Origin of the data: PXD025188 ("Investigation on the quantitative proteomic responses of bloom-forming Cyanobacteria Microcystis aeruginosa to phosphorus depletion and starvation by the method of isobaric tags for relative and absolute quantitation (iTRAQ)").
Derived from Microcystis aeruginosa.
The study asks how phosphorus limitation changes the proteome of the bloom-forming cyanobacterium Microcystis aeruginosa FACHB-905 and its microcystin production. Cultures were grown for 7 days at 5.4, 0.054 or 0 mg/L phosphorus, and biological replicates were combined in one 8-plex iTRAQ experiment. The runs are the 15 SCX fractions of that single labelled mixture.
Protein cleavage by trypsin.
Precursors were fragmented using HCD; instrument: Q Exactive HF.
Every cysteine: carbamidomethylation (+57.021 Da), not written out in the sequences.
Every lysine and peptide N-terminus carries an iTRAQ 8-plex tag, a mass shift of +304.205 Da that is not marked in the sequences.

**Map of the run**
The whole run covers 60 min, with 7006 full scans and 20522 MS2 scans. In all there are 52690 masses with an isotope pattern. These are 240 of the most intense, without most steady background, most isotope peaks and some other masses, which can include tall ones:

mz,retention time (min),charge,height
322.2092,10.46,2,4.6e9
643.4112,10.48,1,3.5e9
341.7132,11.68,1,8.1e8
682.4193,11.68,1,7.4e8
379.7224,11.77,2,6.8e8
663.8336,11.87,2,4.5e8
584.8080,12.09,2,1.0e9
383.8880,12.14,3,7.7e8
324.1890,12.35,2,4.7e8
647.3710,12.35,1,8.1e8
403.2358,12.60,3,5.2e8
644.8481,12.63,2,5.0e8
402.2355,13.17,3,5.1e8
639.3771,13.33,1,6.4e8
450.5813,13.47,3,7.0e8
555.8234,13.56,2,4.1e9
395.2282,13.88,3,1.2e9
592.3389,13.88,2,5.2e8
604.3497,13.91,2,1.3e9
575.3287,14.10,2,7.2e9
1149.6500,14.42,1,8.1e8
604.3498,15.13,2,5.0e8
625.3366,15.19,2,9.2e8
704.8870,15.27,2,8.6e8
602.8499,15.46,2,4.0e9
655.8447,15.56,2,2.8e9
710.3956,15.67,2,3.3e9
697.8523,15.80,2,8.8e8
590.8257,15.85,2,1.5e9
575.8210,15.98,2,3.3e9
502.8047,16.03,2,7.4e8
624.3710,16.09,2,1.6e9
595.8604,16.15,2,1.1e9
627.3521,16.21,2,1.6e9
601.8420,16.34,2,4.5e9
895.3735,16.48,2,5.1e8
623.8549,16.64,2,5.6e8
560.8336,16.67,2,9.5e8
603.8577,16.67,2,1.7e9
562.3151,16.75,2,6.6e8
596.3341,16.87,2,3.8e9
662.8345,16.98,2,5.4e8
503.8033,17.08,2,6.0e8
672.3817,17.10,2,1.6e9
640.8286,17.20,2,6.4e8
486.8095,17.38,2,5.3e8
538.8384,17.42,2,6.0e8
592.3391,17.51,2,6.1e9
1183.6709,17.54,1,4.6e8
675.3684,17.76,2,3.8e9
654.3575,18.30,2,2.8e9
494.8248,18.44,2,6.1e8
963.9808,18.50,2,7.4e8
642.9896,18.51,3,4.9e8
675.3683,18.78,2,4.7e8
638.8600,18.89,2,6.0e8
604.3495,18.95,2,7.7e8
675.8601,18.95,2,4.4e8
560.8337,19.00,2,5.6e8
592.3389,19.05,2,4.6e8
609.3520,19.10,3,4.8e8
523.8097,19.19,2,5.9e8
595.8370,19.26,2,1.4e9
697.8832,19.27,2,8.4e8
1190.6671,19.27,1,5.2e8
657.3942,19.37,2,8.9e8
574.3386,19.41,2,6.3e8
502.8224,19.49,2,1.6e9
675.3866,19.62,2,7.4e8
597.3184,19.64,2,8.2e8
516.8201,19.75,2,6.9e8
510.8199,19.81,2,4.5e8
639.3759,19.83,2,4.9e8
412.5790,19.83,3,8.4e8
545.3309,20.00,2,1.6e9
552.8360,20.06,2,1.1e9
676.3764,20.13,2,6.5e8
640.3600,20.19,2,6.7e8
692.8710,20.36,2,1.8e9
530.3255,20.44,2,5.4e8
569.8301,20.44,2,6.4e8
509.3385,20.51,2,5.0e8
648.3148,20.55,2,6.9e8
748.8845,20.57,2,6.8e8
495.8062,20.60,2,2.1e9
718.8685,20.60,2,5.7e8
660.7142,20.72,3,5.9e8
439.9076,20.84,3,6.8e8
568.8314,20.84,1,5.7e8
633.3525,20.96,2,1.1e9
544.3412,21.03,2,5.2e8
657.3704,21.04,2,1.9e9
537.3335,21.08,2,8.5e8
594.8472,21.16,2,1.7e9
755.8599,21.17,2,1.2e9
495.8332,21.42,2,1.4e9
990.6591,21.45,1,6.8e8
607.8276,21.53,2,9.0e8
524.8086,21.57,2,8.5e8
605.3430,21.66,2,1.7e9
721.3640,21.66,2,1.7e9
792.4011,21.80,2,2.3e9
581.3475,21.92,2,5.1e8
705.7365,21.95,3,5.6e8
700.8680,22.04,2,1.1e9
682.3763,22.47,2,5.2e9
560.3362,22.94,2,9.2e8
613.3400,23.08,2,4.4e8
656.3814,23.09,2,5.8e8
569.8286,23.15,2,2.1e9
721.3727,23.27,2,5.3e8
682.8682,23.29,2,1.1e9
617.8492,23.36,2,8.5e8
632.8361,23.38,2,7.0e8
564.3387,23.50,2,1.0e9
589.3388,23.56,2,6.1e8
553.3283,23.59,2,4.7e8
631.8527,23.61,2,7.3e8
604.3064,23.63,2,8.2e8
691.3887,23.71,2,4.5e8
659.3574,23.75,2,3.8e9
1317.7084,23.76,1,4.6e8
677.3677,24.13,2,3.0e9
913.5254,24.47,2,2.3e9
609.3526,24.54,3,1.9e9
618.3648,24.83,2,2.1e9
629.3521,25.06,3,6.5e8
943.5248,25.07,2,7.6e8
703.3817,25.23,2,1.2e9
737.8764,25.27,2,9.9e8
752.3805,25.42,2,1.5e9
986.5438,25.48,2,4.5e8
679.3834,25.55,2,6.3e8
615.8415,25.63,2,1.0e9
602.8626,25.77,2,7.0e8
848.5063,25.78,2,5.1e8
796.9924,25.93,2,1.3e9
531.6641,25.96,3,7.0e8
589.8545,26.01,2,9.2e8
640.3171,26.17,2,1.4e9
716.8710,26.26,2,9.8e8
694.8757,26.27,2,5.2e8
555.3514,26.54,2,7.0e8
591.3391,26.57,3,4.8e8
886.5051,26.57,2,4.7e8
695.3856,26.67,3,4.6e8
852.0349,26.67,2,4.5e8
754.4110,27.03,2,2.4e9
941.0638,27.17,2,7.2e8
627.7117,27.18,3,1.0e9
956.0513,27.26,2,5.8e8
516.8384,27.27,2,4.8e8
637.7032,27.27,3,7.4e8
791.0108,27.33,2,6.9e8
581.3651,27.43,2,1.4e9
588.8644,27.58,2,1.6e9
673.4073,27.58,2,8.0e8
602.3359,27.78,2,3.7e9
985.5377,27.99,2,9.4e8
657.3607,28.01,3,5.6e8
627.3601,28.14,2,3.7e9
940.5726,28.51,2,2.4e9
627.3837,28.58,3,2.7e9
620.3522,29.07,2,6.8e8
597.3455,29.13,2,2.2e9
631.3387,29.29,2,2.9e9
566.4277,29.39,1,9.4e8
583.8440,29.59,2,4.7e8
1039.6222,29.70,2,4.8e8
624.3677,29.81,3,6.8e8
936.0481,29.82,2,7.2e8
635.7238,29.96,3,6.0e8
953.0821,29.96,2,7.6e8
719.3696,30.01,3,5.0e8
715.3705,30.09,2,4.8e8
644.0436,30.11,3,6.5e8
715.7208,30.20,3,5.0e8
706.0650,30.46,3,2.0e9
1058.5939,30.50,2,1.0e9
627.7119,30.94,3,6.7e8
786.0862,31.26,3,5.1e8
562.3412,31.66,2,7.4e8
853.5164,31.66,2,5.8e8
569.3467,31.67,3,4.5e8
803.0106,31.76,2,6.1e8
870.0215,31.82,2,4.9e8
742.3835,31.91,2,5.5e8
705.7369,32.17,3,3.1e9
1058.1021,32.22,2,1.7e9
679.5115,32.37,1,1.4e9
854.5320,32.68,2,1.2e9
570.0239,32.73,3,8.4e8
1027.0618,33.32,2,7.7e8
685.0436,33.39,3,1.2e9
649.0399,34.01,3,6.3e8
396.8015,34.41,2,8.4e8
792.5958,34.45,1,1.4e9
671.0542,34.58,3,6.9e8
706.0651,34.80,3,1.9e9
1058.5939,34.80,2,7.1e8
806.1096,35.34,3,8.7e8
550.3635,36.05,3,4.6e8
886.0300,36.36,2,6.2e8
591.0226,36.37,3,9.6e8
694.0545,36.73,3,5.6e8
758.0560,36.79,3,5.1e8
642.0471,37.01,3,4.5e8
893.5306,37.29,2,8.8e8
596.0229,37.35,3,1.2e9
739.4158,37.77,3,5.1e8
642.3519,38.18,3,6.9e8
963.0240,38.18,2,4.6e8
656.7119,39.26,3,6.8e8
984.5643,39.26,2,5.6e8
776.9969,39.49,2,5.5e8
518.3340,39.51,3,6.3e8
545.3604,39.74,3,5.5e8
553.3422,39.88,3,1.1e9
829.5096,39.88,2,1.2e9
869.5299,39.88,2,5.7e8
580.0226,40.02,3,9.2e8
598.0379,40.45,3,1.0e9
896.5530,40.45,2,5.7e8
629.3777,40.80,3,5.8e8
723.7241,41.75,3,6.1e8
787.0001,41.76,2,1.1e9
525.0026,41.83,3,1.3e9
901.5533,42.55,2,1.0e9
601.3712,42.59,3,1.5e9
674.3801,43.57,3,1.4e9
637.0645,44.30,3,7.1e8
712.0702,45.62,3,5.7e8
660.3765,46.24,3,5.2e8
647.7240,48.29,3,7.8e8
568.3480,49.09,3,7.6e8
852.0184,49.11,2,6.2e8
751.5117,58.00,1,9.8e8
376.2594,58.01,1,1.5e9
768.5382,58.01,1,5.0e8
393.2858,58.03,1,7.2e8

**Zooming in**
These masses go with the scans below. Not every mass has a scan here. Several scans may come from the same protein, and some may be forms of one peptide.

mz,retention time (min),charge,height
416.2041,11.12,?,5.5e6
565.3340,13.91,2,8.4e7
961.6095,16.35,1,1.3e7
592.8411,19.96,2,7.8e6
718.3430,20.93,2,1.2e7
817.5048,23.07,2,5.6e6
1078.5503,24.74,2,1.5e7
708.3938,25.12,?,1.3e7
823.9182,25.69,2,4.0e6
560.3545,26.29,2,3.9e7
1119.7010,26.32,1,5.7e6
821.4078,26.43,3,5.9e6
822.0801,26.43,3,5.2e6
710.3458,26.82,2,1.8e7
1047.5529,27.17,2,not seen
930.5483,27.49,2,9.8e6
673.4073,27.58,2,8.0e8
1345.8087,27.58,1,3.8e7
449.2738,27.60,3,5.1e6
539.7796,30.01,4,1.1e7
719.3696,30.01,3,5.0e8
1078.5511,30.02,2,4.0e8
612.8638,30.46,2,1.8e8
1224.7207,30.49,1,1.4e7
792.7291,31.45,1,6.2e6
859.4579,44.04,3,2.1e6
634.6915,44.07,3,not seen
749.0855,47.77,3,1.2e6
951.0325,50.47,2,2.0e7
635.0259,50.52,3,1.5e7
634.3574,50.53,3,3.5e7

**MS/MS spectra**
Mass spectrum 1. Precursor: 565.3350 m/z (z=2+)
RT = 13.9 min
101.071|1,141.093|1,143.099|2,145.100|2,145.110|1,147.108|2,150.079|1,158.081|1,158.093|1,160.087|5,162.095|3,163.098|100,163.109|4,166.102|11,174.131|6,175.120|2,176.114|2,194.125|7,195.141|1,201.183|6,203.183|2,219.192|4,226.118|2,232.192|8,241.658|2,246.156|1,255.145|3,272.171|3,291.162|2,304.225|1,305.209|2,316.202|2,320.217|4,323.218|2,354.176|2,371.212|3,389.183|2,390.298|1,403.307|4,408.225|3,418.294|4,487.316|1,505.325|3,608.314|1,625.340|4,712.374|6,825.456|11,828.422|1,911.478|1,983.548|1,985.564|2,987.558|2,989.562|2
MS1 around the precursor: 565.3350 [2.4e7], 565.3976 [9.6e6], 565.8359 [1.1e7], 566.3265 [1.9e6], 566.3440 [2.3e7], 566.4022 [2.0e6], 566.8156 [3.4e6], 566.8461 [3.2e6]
Hits:
  LSPQQPR	0.90
From: Oxygen-dependent coproporphyrinogen-III oxidase (hemF, B0JPI1)
Assignments: Imm-Q (101.07), y1-NH3 (158.09), y1 (175.12), y2-NH3 (255.15), y2 (272.17), a1 (390.30), b1 (418.29), b2-H2O (487.32), b2 (505.33), y5-NH3 (608.31), y5 (625.34), y6 (712.37)

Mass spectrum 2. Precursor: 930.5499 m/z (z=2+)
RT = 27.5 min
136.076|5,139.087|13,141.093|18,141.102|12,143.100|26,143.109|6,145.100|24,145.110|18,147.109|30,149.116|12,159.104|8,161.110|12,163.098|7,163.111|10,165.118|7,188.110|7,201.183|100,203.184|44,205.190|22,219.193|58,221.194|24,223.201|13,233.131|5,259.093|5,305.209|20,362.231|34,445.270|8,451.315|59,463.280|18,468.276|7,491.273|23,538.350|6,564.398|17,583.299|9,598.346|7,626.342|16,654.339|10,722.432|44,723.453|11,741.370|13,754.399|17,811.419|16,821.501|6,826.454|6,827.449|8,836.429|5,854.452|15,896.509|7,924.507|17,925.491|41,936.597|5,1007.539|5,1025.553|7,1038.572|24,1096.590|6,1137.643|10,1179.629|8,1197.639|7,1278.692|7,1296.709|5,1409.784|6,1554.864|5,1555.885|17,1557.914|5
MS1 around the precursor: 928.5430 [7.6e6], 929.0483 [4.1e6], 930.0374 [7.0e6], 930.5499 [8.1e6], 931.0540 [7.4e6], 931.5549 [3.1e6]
Hits:
  GEYSLALVPSSK with an M+1 precursor	0.90
From: DUF3352 domain-containing protein (MAE_56290, B0JHN9)
Assignments: Imm-Y (136.08), cleaved tag (305.21), b1 (362.23), y1 (451.32), a2 (463.28), b2 (491.27), y2 (538.35), a3 (626.34), b3 (654.34), y4 (722.43), b4 (741.37), y5 (821.50), a5 (826.45), b5 (854.45), b6 (925.49), b7 (1038.57), b8 (1137.64)

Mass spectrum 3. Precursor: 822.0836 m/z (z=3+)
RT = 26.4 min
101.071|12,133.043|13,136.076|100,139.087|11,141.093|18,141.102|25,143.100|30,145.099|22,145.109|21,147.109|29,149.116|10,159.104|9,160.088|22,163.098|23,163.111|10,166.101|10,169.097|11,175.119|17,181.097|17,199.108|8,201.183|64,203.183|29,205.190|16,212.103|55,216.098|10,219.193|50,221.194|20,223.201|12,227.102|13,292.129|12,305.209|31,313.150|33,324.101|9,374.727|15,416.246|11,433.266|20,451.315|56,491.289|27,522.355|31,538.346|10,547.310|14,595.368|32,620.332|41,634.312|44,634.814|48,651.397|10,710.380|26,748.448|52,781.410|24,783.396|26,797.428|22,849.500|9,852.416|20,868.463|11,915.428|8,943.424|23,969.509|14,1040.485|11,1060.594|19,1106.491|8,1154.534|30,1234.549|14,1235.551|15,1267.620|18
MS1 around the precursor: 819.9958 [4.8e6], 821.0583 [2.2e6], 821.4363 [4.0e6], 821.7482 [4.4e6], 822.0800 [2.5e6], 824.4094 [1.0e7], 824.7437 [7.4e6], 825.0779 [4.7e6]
Hits:
  WEYCYQPAPNTPEAK with an M+2 precursor	0.99
From: Oxygen-dependent coproporphyrinogen-III oxidase (hemF, B0JPI1)
Assignments: Imm-Q (101.07), Imm-C(cam) (133.04), Imm-Y (136.08), cleaved tag (305.21), internal PNT (313.15), y4^2 (374.73), y5-H2O^2 (416.25), y1 (451.32), b1 (491.29), y2 (522.36), b2 (620.33), y3 (651.40), y4 (748.45), b3 (783.40), y5 (849.50), a4 (915.43), b4 (943.42), y7 (1060.59), b5 (1106.49), b6 (1234.55), b6 iso1 (1235.55)

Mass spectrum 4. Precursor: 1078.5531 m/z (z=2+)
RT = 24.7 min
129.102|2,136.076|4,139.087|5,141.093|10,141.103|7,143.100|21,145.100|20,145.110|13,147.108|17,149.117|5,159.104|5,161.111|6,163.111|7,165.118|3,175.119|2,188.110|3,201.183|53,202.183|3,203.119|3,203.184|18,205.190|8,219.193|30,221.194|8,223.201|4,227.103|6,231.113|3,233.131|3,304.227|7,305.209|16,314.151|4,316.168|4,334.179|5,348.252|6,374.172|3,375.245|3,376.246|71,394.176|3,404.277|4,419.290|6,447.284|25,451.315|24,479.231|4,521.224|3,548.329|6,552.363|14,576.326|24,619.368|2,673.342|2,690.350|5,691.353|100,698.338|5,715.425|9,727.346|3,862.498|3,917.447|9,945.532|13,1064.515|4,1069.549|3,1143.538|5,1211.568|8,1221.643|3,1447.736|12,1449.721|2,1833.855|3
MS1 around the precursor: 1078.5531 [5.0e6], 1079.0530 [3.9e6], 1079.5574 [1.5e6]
Hits:
  AAEDPEFETFYTK	0.99
From: Photosystem II D2 protein (psbD1, B0JR69)
Assignments: Imm-Y (136.08), internal PE (227.10), cleaved tag (305.21), a1 (348.25), internal PEF (374.17), b1 (376.25), a2 (419.29), b2 (447.28), y1 (451.32), a3 (548.33), y2 (552.36), b3 (576.33), b4-H2O (673.34), b4 (691.35), y3 (715.43), y4 (862.50), b6 (917.45), y5-H2O (945.53), b7 (1064.52), p-H2O^2 (1069.55), y7-H2O (1221.64), y9-H2O (1447.74)

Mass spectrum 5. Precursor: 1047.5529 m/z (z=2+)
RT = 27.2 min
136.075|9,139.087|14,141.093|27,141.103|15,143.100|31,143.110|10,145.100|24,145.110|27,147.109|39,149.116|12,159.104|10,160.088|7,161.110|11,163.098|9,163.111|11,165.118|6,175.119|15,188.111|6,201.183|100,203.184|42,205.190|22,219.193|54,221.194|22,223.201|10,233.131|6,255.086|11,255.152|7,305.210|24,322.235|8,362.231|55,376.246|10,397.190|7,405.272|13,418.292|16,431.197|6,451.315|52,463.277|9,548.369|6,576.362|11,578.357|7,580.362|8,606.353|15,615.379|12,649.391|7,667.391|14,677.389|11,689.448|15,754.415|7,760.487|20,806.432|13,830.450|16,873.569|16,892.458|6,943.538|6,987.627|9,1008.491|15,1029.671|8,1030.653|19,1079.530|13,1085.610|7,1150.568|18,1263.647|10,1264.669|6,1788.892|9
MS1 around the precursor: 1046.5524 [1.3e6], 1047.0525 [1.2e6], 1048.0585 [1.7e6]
Hits:
  GPFAESDAAIYSEK with an M+1 precursor	0.99
From: Oxygen-dependent coproporphyrinogen-III oxidase (hemF, B0JPI1)
Assignments: Imm-Y (136.08), cleaved tag (305.21), b1 (362.23), y1 (451.32), a3 (578.36), y2 (580.36), b3 (606.35), a4 (649.39), y3 (667.39), b4 (677.39), b5 (806.43), y4 (830.45), y5 (943.54), b7 (1008.49), b8 (1079.53), y7 (1085.61), b9 (1150.57), b10 (1263.65)

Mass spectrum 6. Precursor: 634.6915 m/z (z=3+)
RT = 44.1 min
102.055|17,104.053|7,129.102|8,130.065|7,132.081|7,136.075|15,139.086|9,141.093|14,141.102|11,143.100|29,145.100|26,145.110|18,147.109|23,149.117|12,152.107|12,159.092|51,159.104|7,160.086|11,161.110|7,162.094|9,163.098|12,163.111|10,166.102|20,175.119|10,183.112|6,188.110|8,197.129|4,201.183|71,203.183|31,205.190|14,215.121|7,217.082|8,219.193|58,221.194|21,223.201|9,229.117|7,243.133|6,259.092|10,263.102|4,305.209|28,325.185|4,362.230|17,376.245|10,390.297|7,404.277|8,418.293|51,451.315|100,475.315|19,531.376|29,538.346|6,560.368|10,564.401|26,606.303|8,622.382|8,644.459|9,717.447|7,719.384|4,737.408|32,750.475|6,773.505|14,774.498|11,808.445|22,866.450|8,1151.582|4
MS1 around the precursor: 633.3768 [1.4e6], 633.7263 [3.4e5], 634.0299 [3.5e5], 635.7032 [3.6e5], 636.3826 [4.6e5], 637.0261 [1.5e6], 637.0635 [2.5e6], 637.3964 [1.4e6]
Hits:
  GLFDALDDWLK with an M+1 precursor	0.99
From: Photosystem II D2 protein (psbD1, B0JR69)
Assignments: Imm-W (159.09), cleaved tag (305.21), b1 (362.23), y1 (451.32), b2 (475.32), y2 (564.40), b3 (622.38), b4 (737.41), y3 (750.48), b5 (808.45), b8 (1151.58)

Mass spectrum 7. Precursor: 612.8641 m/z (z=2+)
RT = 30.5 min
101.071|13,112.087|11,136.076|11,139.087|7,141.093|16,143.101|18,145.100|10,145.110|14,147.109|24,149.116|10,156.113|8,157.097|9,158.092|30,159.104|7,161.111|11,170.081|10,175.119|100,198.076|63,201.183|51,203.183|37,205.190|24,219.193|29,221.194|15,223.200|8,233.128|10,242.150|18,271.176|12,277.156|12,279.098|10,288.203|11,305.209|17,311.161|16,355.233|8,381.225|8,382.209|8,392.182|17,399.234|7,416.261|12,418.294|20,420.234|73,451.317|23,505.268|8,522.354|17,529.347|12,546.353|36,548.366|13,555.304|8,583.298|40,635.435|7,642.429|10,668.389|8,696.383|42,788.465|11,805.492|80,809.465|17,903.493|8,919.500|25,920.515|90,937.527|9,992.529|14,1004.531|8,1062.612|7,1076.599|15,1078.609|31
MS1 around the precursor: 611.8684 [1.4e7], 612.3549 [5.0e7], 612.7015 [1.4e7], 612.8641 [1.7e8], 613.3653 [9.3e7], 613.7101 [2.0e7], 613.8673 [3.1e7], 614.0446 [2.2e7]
Hits:
  DYLLQLR	0.99
From: Uncharacterized protein (MAE_28120, B0JJJ2)
Assignments: Imm-Q (101.07), Imm-R-NH3 (112.09), Imm-Y (136.08), y1-NH3 (158.09), y1 (175.12), internal LQ (242.15), y2-NH3 (271.18), internal YL (277.16), y2 (288.20), cleaved tag (305.21), internal LLQ (355.23), y3-NH3 (399.23), y3 (416.26), b1 (420.23), y4 (529.35), a2 (555.30), b2 (583.30), y5 (642.43), a3 (668.39), b3 (696.38), y6-NH3 (788.47), y6 (805.49), b4 (809.47), b5-NH3 (920.52), b5 (937.53)

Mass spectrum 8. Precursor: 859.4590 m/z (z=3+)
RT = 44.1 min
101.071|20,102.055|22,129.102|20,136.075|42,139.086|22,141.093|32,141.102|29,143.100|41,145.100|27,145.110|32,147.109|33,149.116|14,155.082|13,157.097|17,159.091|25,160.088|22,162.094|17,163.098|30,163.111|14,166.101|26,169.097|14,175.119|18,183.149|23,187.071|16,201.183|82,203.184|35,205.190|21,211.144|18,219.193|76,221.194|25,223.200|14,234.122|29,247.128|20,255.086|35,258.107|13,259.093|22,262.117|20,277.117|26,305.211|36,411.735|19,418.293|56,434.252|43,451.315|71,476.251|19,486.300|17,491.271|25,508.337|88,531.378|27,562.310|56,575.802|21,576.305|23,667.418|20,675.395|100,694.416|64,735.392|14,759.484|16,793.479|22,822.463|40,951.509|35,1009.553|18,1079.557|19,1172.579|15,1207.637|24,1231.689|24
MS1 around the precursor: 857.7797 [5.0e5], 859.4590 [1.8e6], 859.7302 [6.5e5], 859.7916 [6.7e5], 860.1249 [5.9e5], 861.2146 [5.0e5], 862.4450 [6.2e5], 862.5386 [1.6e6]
Hits:
  EGAIFEQAGVNFSEVWGK	0.99
From: Oxygen-dependent coproporphyrinogen-III oxidase (hemF, B0JPI1)
Assignments: Imm-Q (101.07), Imm-E (102.06), Imm-W (159.09), cleaved tag (305.21), b1 (434.25), y1 (451.32), b2 (491.27), y2 (508.34), b3 (562.31), b4 (675.40), y3 (694.42), y4 (793.48), b5 (822.46), b6 (951.51), y6 (1009.55), b7 (1079.56)

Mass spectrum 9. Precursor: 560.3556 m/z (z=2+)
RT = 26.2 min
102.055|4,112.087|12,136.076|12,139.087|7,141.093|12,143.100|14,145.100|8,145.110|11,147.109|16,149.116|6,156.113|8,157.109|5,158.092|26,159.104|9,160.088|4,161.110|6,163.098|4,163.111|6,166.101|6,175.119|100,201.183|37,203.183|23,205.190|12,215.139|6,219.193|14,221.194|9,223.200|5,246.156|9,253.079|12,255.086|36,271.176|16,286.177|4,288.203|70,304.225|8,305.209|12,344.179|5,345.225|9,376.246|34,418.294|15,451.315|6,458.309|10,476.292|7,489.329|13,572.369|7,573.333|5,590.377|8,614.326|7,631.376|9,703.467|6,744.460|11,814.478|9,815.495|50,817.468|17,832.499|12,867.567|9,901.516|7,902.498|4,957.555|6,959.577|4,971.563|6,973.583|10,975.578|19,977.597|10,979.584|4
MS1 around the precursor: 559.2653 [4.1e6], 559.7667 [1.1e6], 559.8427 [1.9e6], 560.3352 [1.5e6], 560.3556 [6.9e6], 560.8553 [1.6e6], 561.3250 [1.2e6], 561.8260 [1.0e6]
Hits:
  AITLEIR	0.99
From: Succinate dehydrogenase flavoprotein subunit (MAE_56250, B0JHN5)
Assignments: Imm-E (102.06), Imm-R-NH3 (112.09), y1-H2O (157.11), y1-NH3 (158.09), y1 (175.12), y2-NH3 (271.18), y2 (288.20), internal TLE (344.18), b1 (376.25), b2 (489.33), b3-H2O (572.37), b3 (590.38), y5 (631.38), b4 (703.47), y6 (744.46), b5 (832.50)

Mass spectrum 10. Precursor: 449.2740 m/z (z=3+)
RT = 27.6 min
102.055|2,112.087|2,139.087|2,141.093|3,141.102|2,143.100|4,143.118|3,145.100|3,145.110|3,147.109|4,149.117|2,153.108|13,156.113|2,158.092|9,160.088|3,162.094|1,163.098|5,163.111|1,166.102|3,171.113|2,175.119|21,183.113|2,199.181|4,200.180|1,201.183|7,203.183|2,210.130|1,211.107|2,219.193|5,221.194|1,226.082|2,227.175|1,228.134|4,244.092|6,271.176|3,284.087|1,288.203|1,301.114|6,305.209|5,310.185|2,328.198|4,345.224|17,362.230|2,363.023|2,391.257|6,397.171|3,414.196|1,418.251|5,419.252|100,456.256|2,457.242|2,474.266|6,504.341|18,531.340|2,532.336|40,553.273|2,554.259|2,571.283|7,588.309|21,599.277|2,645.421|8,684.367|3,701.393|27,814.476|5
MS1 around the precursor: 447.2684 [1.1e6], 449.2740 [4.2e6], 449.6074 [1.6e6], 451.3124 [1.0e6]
Hits:
  NILLNEGLR	0.99
From: Photosystem II D2 protein (psbD1, B0JR69)
Assignments: Imm-E (102.06), Imm-R-NH3 (112.09), internal GL-CO (143.12), y1-NH3 (158.09), internal GL (171.11), y1 (175.12), internal IL-CO (199.18), internal NE-H2O (226.08), internal IL (227.18), internal LN (228.13), internal NE (244.09), y2-NH3 (271.18), y2 (288.20), internal NEG (301.11), y3-NH3 (328.20), y3 (345.22), a1 (391.26), internal LNEG (414.20), b1 (419.25), y4-H2O (456.26), y4-NH3 (457.24), y4 (474.27), a2 (504.34), b2 (532.34), y5-NH3 (571.28), y5 (588.31), b3 (645.42), y6-NH3 (684.37), y6 (701.39), y7 (814.48)

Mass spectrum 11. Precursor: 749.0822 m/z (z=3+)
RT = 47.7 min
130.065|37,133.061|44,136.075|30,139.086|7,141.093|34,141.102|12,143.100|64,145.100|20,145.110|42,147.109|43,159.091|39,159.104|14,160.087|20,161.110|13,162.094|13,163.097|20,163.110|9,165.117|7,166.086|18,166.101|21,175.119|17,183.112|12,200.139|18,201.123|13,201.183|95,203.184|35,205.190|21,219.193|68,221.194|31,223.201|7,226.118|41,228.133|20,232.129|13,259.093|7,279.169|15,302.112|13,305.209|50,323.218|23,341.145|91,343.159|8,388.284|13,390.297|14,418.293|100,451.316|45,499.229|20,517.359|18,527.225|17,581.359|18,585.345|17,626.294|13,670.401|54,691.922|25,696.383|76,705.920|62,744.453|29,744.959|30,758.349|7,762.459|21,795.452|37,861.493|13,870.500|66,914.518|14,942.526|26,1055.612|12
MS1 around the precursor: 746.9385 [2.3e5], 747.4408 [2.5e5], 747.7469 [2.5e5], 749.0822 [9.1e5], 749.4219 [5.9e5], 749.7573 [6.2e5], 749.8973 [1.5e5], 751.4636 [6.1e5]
Hits:
  LYDVFLKPQDWVN	0.99
From: Oxygen-dependent coproporphyrinogen-III oxidase (hemF, B0JPI1)
Assignments: y1 (133.06), Imm-Y (136.08), Imm-W (159.09), y2 (232.13), internal PQD (341.15), a1 (390.30), b1 (418.29), internal PQDW (527.23), b2 (581.36), internal PQDWV (626.29), b3 (696.38), b7^2 (744.45), b7^2 iso1 (744.96), y6 (758.35), b4 (795.45), b10^2 (914.52), b5 (942.53), b6 (1055.61)

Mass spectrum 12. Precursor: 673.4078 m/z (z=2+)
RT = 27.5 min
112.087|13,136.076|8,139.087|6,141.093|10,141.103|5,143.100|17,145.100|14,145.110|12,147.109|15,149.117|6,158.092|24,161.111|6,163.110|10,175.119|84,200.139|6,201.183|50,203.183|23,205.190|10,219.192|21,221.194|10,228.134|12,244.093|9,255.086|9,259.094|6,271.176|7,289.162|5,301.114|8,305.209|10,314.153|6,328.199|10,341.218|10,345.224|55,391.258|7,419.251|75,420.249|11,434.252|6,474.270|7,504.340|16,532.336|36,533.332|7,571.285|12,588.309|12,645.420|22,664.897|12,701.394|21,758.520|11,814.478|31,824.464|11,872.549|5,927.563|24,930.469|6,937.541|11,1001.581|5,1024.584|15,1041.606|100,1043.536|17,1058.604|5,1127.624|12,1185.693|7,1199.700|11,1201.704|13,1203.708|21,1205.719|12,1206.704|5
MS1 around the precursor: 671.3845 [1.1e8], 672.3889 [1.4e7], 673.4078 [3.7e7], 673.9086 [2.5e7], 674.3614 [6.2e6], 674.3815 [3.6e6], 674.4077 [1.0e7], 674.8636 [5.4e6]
Same neutral mass as scan 10, at another charge and at about the same time. Recurring here: that scan's b2, b3, y1, y3, y4, y5, y6 and y7.
Hits:
  NILLNEGLR	0.99
From: Photosystem II D2 protein (psbD1, B0JR69)
Assignments: Imm-R-NH3 (112.09), y1-NH3 (158.09), y1 (175.12), internal LN-CO (200.14), internal LN (228.13), internal NE (244.09), y2-NH3 (271.18), internal NEG (301.11), y3-NH3 (328.20), internal LLN (341.22), y3 (345.22), a1 (391.26), b1 (419.25), y4 (474.27), a2 (504.34), b2 (532.34), y5-NH3 (571.29), y5 (588.31), b3 (645.42), p-NH3^2 (664.90), y6 (701.39), b4 (758.52), y7 (814.48), b5 (872.55), y8 (927.56), b6 (1001.58), b7-NH3 (1041.61), b7 (1058.60)

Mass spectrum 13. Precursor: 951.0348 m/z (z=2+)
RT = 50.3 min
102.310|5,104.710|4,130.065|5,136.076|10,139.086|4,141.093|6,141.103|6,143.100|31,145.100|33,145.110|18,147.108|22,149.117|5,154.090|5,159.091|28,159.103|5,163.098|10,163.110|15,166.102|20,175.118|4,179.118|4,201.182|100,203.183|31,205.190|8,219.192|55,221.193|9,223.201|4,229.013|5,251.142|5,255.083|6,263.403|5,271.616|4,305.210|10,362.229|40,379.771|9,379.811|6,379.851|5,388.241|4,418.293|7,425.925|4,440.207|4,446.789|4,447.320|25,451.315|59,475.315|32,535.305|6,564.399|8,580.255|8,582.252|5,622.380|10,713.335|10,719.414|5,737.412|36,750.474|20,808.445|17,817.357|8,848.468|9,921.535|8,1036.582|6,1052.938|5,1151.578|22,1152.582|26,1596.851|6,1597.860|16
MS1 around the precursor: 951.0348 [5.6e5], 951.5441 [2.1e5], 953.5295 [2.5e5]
Hits:
  GLFDALDDWLK	0.99
From: Photosystem II D2 protein (psbD1, B0JR69)
Assignments: Imm-W (159.09), cleaved tag (305.21), b1 (362.23), a2 (447.32), y1 (451.32), b2 (475.32), y2 (564.40), b3 (622.38), b4 (737.41), y3 (750.47), b5 (808.45), y4-NH3 (848.47), b6 (921.54), b8 (1151.58), b8 iso1 (1152.58)

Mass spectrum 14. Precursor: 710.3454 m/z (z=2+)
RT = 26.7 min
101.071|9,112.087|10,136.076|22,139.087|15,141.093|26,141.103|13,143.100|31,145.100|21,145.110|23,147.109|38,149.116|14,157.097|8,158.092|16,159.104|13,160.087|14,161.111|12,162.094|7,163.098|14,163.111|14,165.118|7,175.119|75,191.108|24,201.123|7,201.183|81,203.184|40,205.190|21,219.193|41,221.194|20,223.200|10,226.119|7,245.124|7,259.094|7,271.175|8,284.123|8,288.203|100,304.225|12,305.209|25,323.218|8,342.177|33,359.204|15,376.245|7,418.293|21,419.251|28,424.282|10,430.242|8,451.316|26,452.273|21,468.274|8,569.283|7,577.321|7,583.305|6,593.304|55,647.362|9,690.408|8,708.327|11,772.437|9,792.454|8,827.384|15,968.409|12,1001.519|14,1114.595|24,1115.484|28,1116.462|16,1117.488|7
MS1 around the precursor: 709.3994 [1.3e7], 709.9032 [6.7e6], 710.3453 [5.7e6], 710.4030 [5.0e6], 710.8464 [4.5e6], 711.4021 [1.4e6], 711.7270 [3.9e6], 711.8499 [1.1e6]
Hits:
  FMEDYAPSR	0.99
From: Succinate dehydrogenase flavoprotein subunit (MAE_56250, B0JHN5)
Assignments: Imm-R-NH3 (112.09), Imm-Y (136.08), y1-NH3 (158.09), y1 (175.12), y2-NH3 (245.12), cleaved tag (305.21), y3-NH3 (342.18), y3 (359.20), a1 (424.28), y4 (430.24), b1 (452.27), y5 (593.30), y6 (708.33), b4 (827.38), y8 (968.41)

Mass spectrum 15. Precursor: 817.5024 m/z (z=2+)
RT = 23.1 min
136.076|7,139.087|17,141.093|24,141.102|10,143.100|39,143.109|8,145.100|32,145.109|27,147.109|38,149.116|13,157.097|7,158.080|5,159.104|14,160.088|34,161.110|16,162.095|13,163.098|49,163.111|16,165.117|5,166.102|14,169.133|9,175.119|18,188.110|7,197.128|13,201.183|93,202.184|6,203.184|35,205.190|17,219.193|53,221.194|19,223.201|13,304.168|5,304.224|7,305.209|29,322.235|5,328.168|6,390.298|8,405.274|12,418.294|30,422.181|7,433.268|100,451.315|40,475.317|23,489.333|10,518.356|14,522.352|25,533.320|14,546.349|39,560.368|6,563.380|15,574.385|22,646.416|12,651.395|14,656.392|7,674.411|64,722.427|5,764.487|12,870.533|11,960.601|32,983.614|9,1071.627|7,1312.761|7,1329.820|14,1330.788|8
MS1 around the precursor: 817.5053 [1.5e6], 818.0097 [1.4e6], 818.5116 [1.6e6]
Hits:
  QLQPVIEAK	0.99
From: DUF3352 domain-containing protein (MAE_56290, B0JHN9)
Assignments: cleaved tag (305.21), a1 (405.27), b1 (433.27), y1 (451.32), a2 (518.36), y2 (522.35), b2 (546.35), a3 (646.42), y3 (651.40), b3-H2O (656.39), b3 (674.41), y4 (764.49), b5 (870.53), y6 (960.60), b6 (983.61), y7-NH3 (1071.63)

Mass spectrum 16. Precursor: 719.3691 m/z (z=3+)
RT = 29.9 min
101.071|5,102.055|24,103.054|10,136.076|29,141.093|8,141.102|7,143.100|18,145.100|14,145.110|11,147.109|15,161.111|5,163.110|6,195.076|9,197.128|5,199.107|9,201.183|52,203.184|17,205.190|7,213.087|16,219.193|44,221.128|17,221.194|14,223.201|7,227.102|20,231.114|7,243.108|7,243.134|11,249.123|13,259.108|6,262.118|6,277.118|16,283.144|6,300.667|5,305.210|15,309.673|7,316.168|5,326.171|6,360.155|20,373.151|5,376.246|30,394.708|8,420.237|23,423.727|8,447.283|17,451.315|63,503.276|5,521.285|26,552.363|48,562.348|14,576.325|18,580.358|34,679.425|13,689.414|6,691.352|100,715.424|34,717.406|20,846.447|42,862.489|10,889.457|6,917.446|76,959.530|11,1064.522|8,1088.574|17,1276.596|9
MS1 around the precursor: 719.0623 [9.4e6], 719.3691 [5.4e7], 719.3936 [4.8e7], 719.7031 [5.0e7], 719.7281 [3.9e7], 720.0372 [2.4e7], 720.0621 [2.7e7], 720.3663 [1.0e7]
Same neutral mass as scan 4, in a different charge state, but 5 min later. The peaks in common include that scan's b3, b4, b6, b7, y1, y2, y3 and y4.
Hits:
  AAEDPEFETFYTK	0.99
From: Photosystem II D2 protein (psbD1, B0JR69)
Assignments: Imm-E (102.06), Imm-Y (136.08), cleaved tag (305.21), b1 (376.25), b2 (447.28), y1 (451.32), y2 (552.36), b3 (576.33), b4 (691.35), y3 (715.42), y4 (862.49), b6 (917.45), b7 (1064.52), b9-H2O (1276.60)
Apparently also in the isolation window: DTPVELEFNQVEK (3+), giving b2 (521.29), y2 (580.36), y3 (679.43), b4 (717.41), b5 (846.45), b6 (959.53), b7 (1088.57)

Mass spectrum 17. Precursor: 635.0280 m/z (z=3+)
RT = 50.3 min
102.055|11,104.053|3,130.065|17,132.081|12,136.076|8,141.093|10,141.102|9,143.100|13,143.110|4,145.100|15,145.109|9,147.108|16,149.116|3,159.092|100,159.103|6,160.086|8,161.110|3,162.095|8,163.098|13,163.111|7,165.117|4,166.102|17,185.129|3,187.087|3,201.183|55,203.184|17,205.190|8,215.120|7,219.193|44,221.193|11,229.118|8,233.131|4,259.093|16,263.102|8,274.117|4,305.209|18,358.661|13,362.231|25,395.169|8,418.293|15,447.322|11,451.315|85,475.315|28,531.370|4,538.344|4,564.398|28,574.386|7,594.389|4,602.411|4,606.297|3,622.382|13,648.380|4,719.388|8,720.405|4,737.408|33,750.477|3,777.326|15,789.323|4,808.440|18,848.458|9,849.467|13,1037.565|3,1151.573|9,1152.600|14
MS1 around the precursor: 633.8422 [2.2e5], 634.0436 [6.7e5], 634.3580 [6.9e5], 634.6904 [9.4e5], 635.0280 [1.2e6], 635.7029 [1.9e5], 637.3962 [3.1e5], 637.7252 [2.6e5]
Hits:
  GLFDALDDWLK with an M+2 precursor	0.99
From: Photosystem II D2 protein (psbD1, B0JR69)
Assignments: Imm-W (159.09), internal AL (185.13), internal LD (229.12), internal FD (263.10), cleaved tag (305.21), b1 (362.23), a2 (447.32), y1 (451.32), b2 (475.32), y2 (564.40), a3 (594.39), b3 (622.38), b4 (737.41), y3 (750.48), b5 (808.44), b8 (1151.57)

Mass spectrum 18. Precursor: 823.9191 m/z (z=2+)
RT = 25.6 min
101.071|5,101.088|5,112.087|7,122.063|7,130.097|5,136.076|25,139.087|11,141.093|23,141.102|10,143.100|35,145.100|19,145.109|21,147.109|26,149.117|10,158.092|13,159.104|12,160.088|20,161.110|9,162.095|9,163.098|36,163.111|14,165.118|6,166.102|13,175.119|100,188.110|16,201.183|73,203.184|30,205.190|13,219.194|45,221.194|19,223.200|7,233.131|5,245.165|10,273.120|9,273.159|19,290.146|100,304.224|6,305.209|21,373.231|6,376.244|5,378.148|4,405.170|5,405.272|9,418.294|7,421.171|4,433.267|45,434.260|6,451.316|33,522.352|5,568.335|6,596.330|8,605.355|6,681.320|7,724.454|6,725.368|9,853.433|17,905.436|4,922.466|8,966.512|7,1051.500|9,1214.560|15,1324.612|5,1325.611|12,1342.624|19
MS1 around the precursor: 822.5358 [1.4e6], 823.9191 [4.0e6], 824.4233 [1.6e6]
Hits:
  QYEQIYLDDR	0.99
From: Succinate dehydrogenase flavoprotein subunit (MAE_56250, B0JHN5)
Assignments: Imm-Q (101.07), Imm-R-NH3 (112.09), Imm-Y (136.08), y1-NH3 (158.09), y1 (175.12), y2-NH3 (273.12), y2 (290.15), cleaved tag (305.21), y3 (405.17), a1 (405.27), internal YEQ (421.17), b1 (433.27), a2 (568.34), b2 (596.33), y5 (681.32), b3 (725.37), b4 (853.43), y7-NH3 (905.44), y7 (922.47), b5 (966.51), y8 (1051.50), y9 (1214.56)

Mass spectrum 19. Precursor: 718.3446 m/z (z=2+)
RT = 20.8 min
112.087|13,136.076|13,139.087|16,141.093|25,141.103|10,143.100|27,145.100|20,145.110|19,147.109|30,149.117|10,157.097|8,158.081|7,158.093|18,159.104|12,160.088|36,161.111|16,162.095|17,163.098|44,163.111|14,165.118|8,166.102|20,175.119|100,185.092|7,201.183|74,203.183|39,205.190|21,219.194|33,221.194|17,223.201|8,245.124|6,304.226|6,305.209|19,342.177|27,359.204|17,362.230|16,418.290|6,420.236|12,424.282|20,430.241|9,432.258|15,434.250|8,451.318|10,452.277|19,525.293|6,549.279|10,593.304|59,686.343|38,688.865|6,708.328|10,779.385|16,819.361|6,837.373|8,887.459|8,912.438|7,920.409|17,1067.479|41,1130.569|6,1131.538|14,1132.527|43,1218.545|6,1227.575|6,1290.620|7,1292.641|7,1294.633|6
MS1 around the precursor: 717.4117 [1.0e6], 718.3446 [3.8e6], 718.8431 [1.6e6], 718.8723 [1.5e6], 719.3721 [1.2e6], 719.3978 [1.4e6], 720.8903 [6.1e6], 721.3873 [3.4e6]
Against scan 14, the neutral mass is about 16.00 Da heavier. Shared peaks include that scan's b1, y1, y3, y4, y5 and y6.
Hits:
  FM[Oxidation]EDYAPSR	0.99
From: Succinate dehydrogenase flavoprotein subunit (MAE_56250, B0JHN5)
Assignments: Imm-R-NH3 (112.09), Imm-Y (136.08), y1-NH3 (158.09), y1 (175.12), y2-NH3 (245.12), y3-NH3 (342.18), y3 (359.20), a1 (424.28), y4 (430.24), b1 (452.28), y5 (593.30), p-CH4SO^2 (686.34), y6 (708.33), b4-CH4SO (779.39), y7-H2O (819.36), y7 (837.37), y8-CH4SO (920.41)

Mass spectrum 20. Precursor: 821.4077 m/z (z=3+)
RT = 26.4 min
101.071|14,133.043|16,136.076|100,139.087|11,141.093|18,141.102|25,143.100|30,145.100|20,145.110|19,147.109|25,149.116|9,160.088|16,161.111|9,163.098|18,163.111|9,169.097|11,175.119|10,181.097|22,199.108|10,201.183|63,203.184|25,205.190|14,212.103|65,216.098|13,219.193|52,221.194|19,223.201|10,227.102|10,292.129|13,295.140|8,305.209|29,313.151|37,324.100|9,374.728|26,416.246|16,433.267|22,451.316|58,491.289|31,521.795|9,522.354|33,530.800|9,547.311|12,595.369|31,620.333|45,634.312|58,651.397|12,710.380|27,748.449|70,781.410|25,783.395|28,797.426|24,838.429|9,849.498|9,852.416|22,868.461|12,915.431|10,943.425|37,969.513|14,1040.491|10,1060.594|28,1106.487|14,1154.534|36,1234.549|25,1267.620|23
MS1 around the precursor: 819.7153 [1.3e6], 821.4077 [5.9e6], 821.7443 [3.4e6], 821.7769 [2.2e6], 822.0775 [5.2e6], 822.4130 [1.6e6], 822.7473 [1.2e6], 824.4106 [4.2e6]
Hits:
  WEYCYQPAPNTPEAK	0.99
From: Oxygen-dependent coproporphyrinogen-III oxidase (hemF, B0JPI1)
Assignments: Imm-Q (101.07), Imm-C(cam) (133.04), Imm-Y (136.08), internal PNT-H2O (295.14), cleaved tag (305.21), internal PNT (313.15), y4^2 (374.73), y5-H2O^2 (416.25), y1 (451.32), b1 (491.29), y7-H2O^2 (521.80), y2 (522.35), y7^2 (530.80), b2 (620.33), y3 (651.40), y4 (748.45), b3 (783.40), y5 (849.50), a4 (915.43), b4 (943.43), y7 (1060.59), b5 (1106.49), b6 (1234.55)

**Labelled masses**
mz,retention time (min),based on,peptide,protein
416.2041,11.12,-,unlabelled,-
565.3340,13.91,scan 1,LSPQQPR,hemF
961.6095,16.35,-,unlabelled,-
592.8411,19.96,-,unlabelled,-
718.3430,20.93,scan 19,FM[Oxidation]EDYAPSR,Succinate dehydrogenase flavoprotein subunit (B0JHN5)
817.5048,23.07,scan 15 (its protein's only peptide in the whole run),QLQPVIEAK,DUF3352 domain-containing protein (B0JHN9) (rests on one peptide)
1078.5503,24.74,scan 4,AAEDPEFETFYTK,psbD1
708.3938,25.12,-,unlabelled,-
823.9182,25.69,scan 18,QYEQIYLDDR,Succinate dehydrogenase flavoprotein subunit (B0JHN5)
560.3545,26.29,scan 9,AITLEIR,Succinate dehydrogenase flavoprotein subunit (B0JHN5)
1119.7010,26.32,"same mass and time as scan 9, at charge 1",AITLEIR,Succinate dehydrogenase flavoprotein subunit (B0JHN5)
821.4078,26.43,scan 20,WEYCYQPAPNTPEAK,hemF
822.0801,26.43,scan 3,WEYCYQPAPNTPEAK with an M+2 precursor,hemF
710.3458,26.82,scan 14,FMEDYAPSR,Succinate dehydrogenase flavoprotein subunit (B0JHN5)
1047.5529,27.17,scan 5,GPFAESDAAIYSEK with an M+1 precursor,hemF
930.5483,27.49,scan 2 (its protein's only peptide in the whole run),GEYSLALVPSSK with an M+1 precursor,DUF3352 domain-containing protein (B0JHN9) (rests on one peptide)
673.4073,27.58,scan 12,NILLNEGLR,psbD1
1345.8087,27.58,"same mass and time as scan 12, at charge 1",NILLNEGLR,psbD1
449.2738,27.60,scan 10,NILLNEGLR,psbD1
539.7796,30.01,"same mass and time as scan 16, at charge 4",AAEDPEFETFYTK,psbD1
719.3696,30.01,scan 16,AAEDPEFETFYTK,psbD1
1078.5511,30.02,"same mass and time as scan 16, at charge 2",AAEDPEFETFYTK,psbD1
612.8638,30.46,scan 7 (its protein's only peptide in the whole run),DYLLQLR,Uncharacterized protein (B0JJJ2) (rests on one peptide)
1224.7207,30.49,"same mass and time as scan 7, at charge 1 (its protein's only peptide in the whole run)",DYLLQLR,Uncharacterized protein (B0JJJ2) (rests on one peptide)
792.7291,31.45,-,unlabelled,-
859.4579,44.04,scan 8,EGAIFEQAGVNFSEVWGK,hemF
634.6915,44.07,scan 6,GLFDALDDWLK with an M+1 precursor,psbD1
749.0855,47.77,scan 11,LYDVFLKPQDWVN,hemF
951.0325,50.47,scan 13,GLFDALDDWLK,psbD1
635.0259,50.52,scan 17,GLFDALDDWLK with an M+2 precursor,psbD1
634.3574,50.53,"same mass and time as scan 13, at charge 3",GLFDALDDWLK,psbD1

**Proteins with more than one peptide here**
- Scans 1, 3, 5, 8, 11 and 20: 5 peptides of Oxygen-dependent coproporphyrinogen-III oxidase (hemF, B0JPI1). These scans cover residues 41-58, 184-204 and 285-312 of its 315 residues.
- Scans 2 and 15: 2 peptides of DUF3352 domain-containing protein (MAE_56290, B0JHN9). These scans cover residues 370-381 and 506-514 of its 559 residues.
- Scans 4, 6, 10, 12, 13, 16 and 17: 3 peptides of Photosystem II D2 protein (psbD1, B0JR69). These scans cover residues 12-22 and 304-325 of its 351 residues.
- Scans 9, 14, 18 and 19: 3 peptides of Succinate dehydrogenase flavoprotein subunit (MAE_56250, B0JHN5). These scans cover residues 263-271, 283-289 and 483-492 of its 575 residues.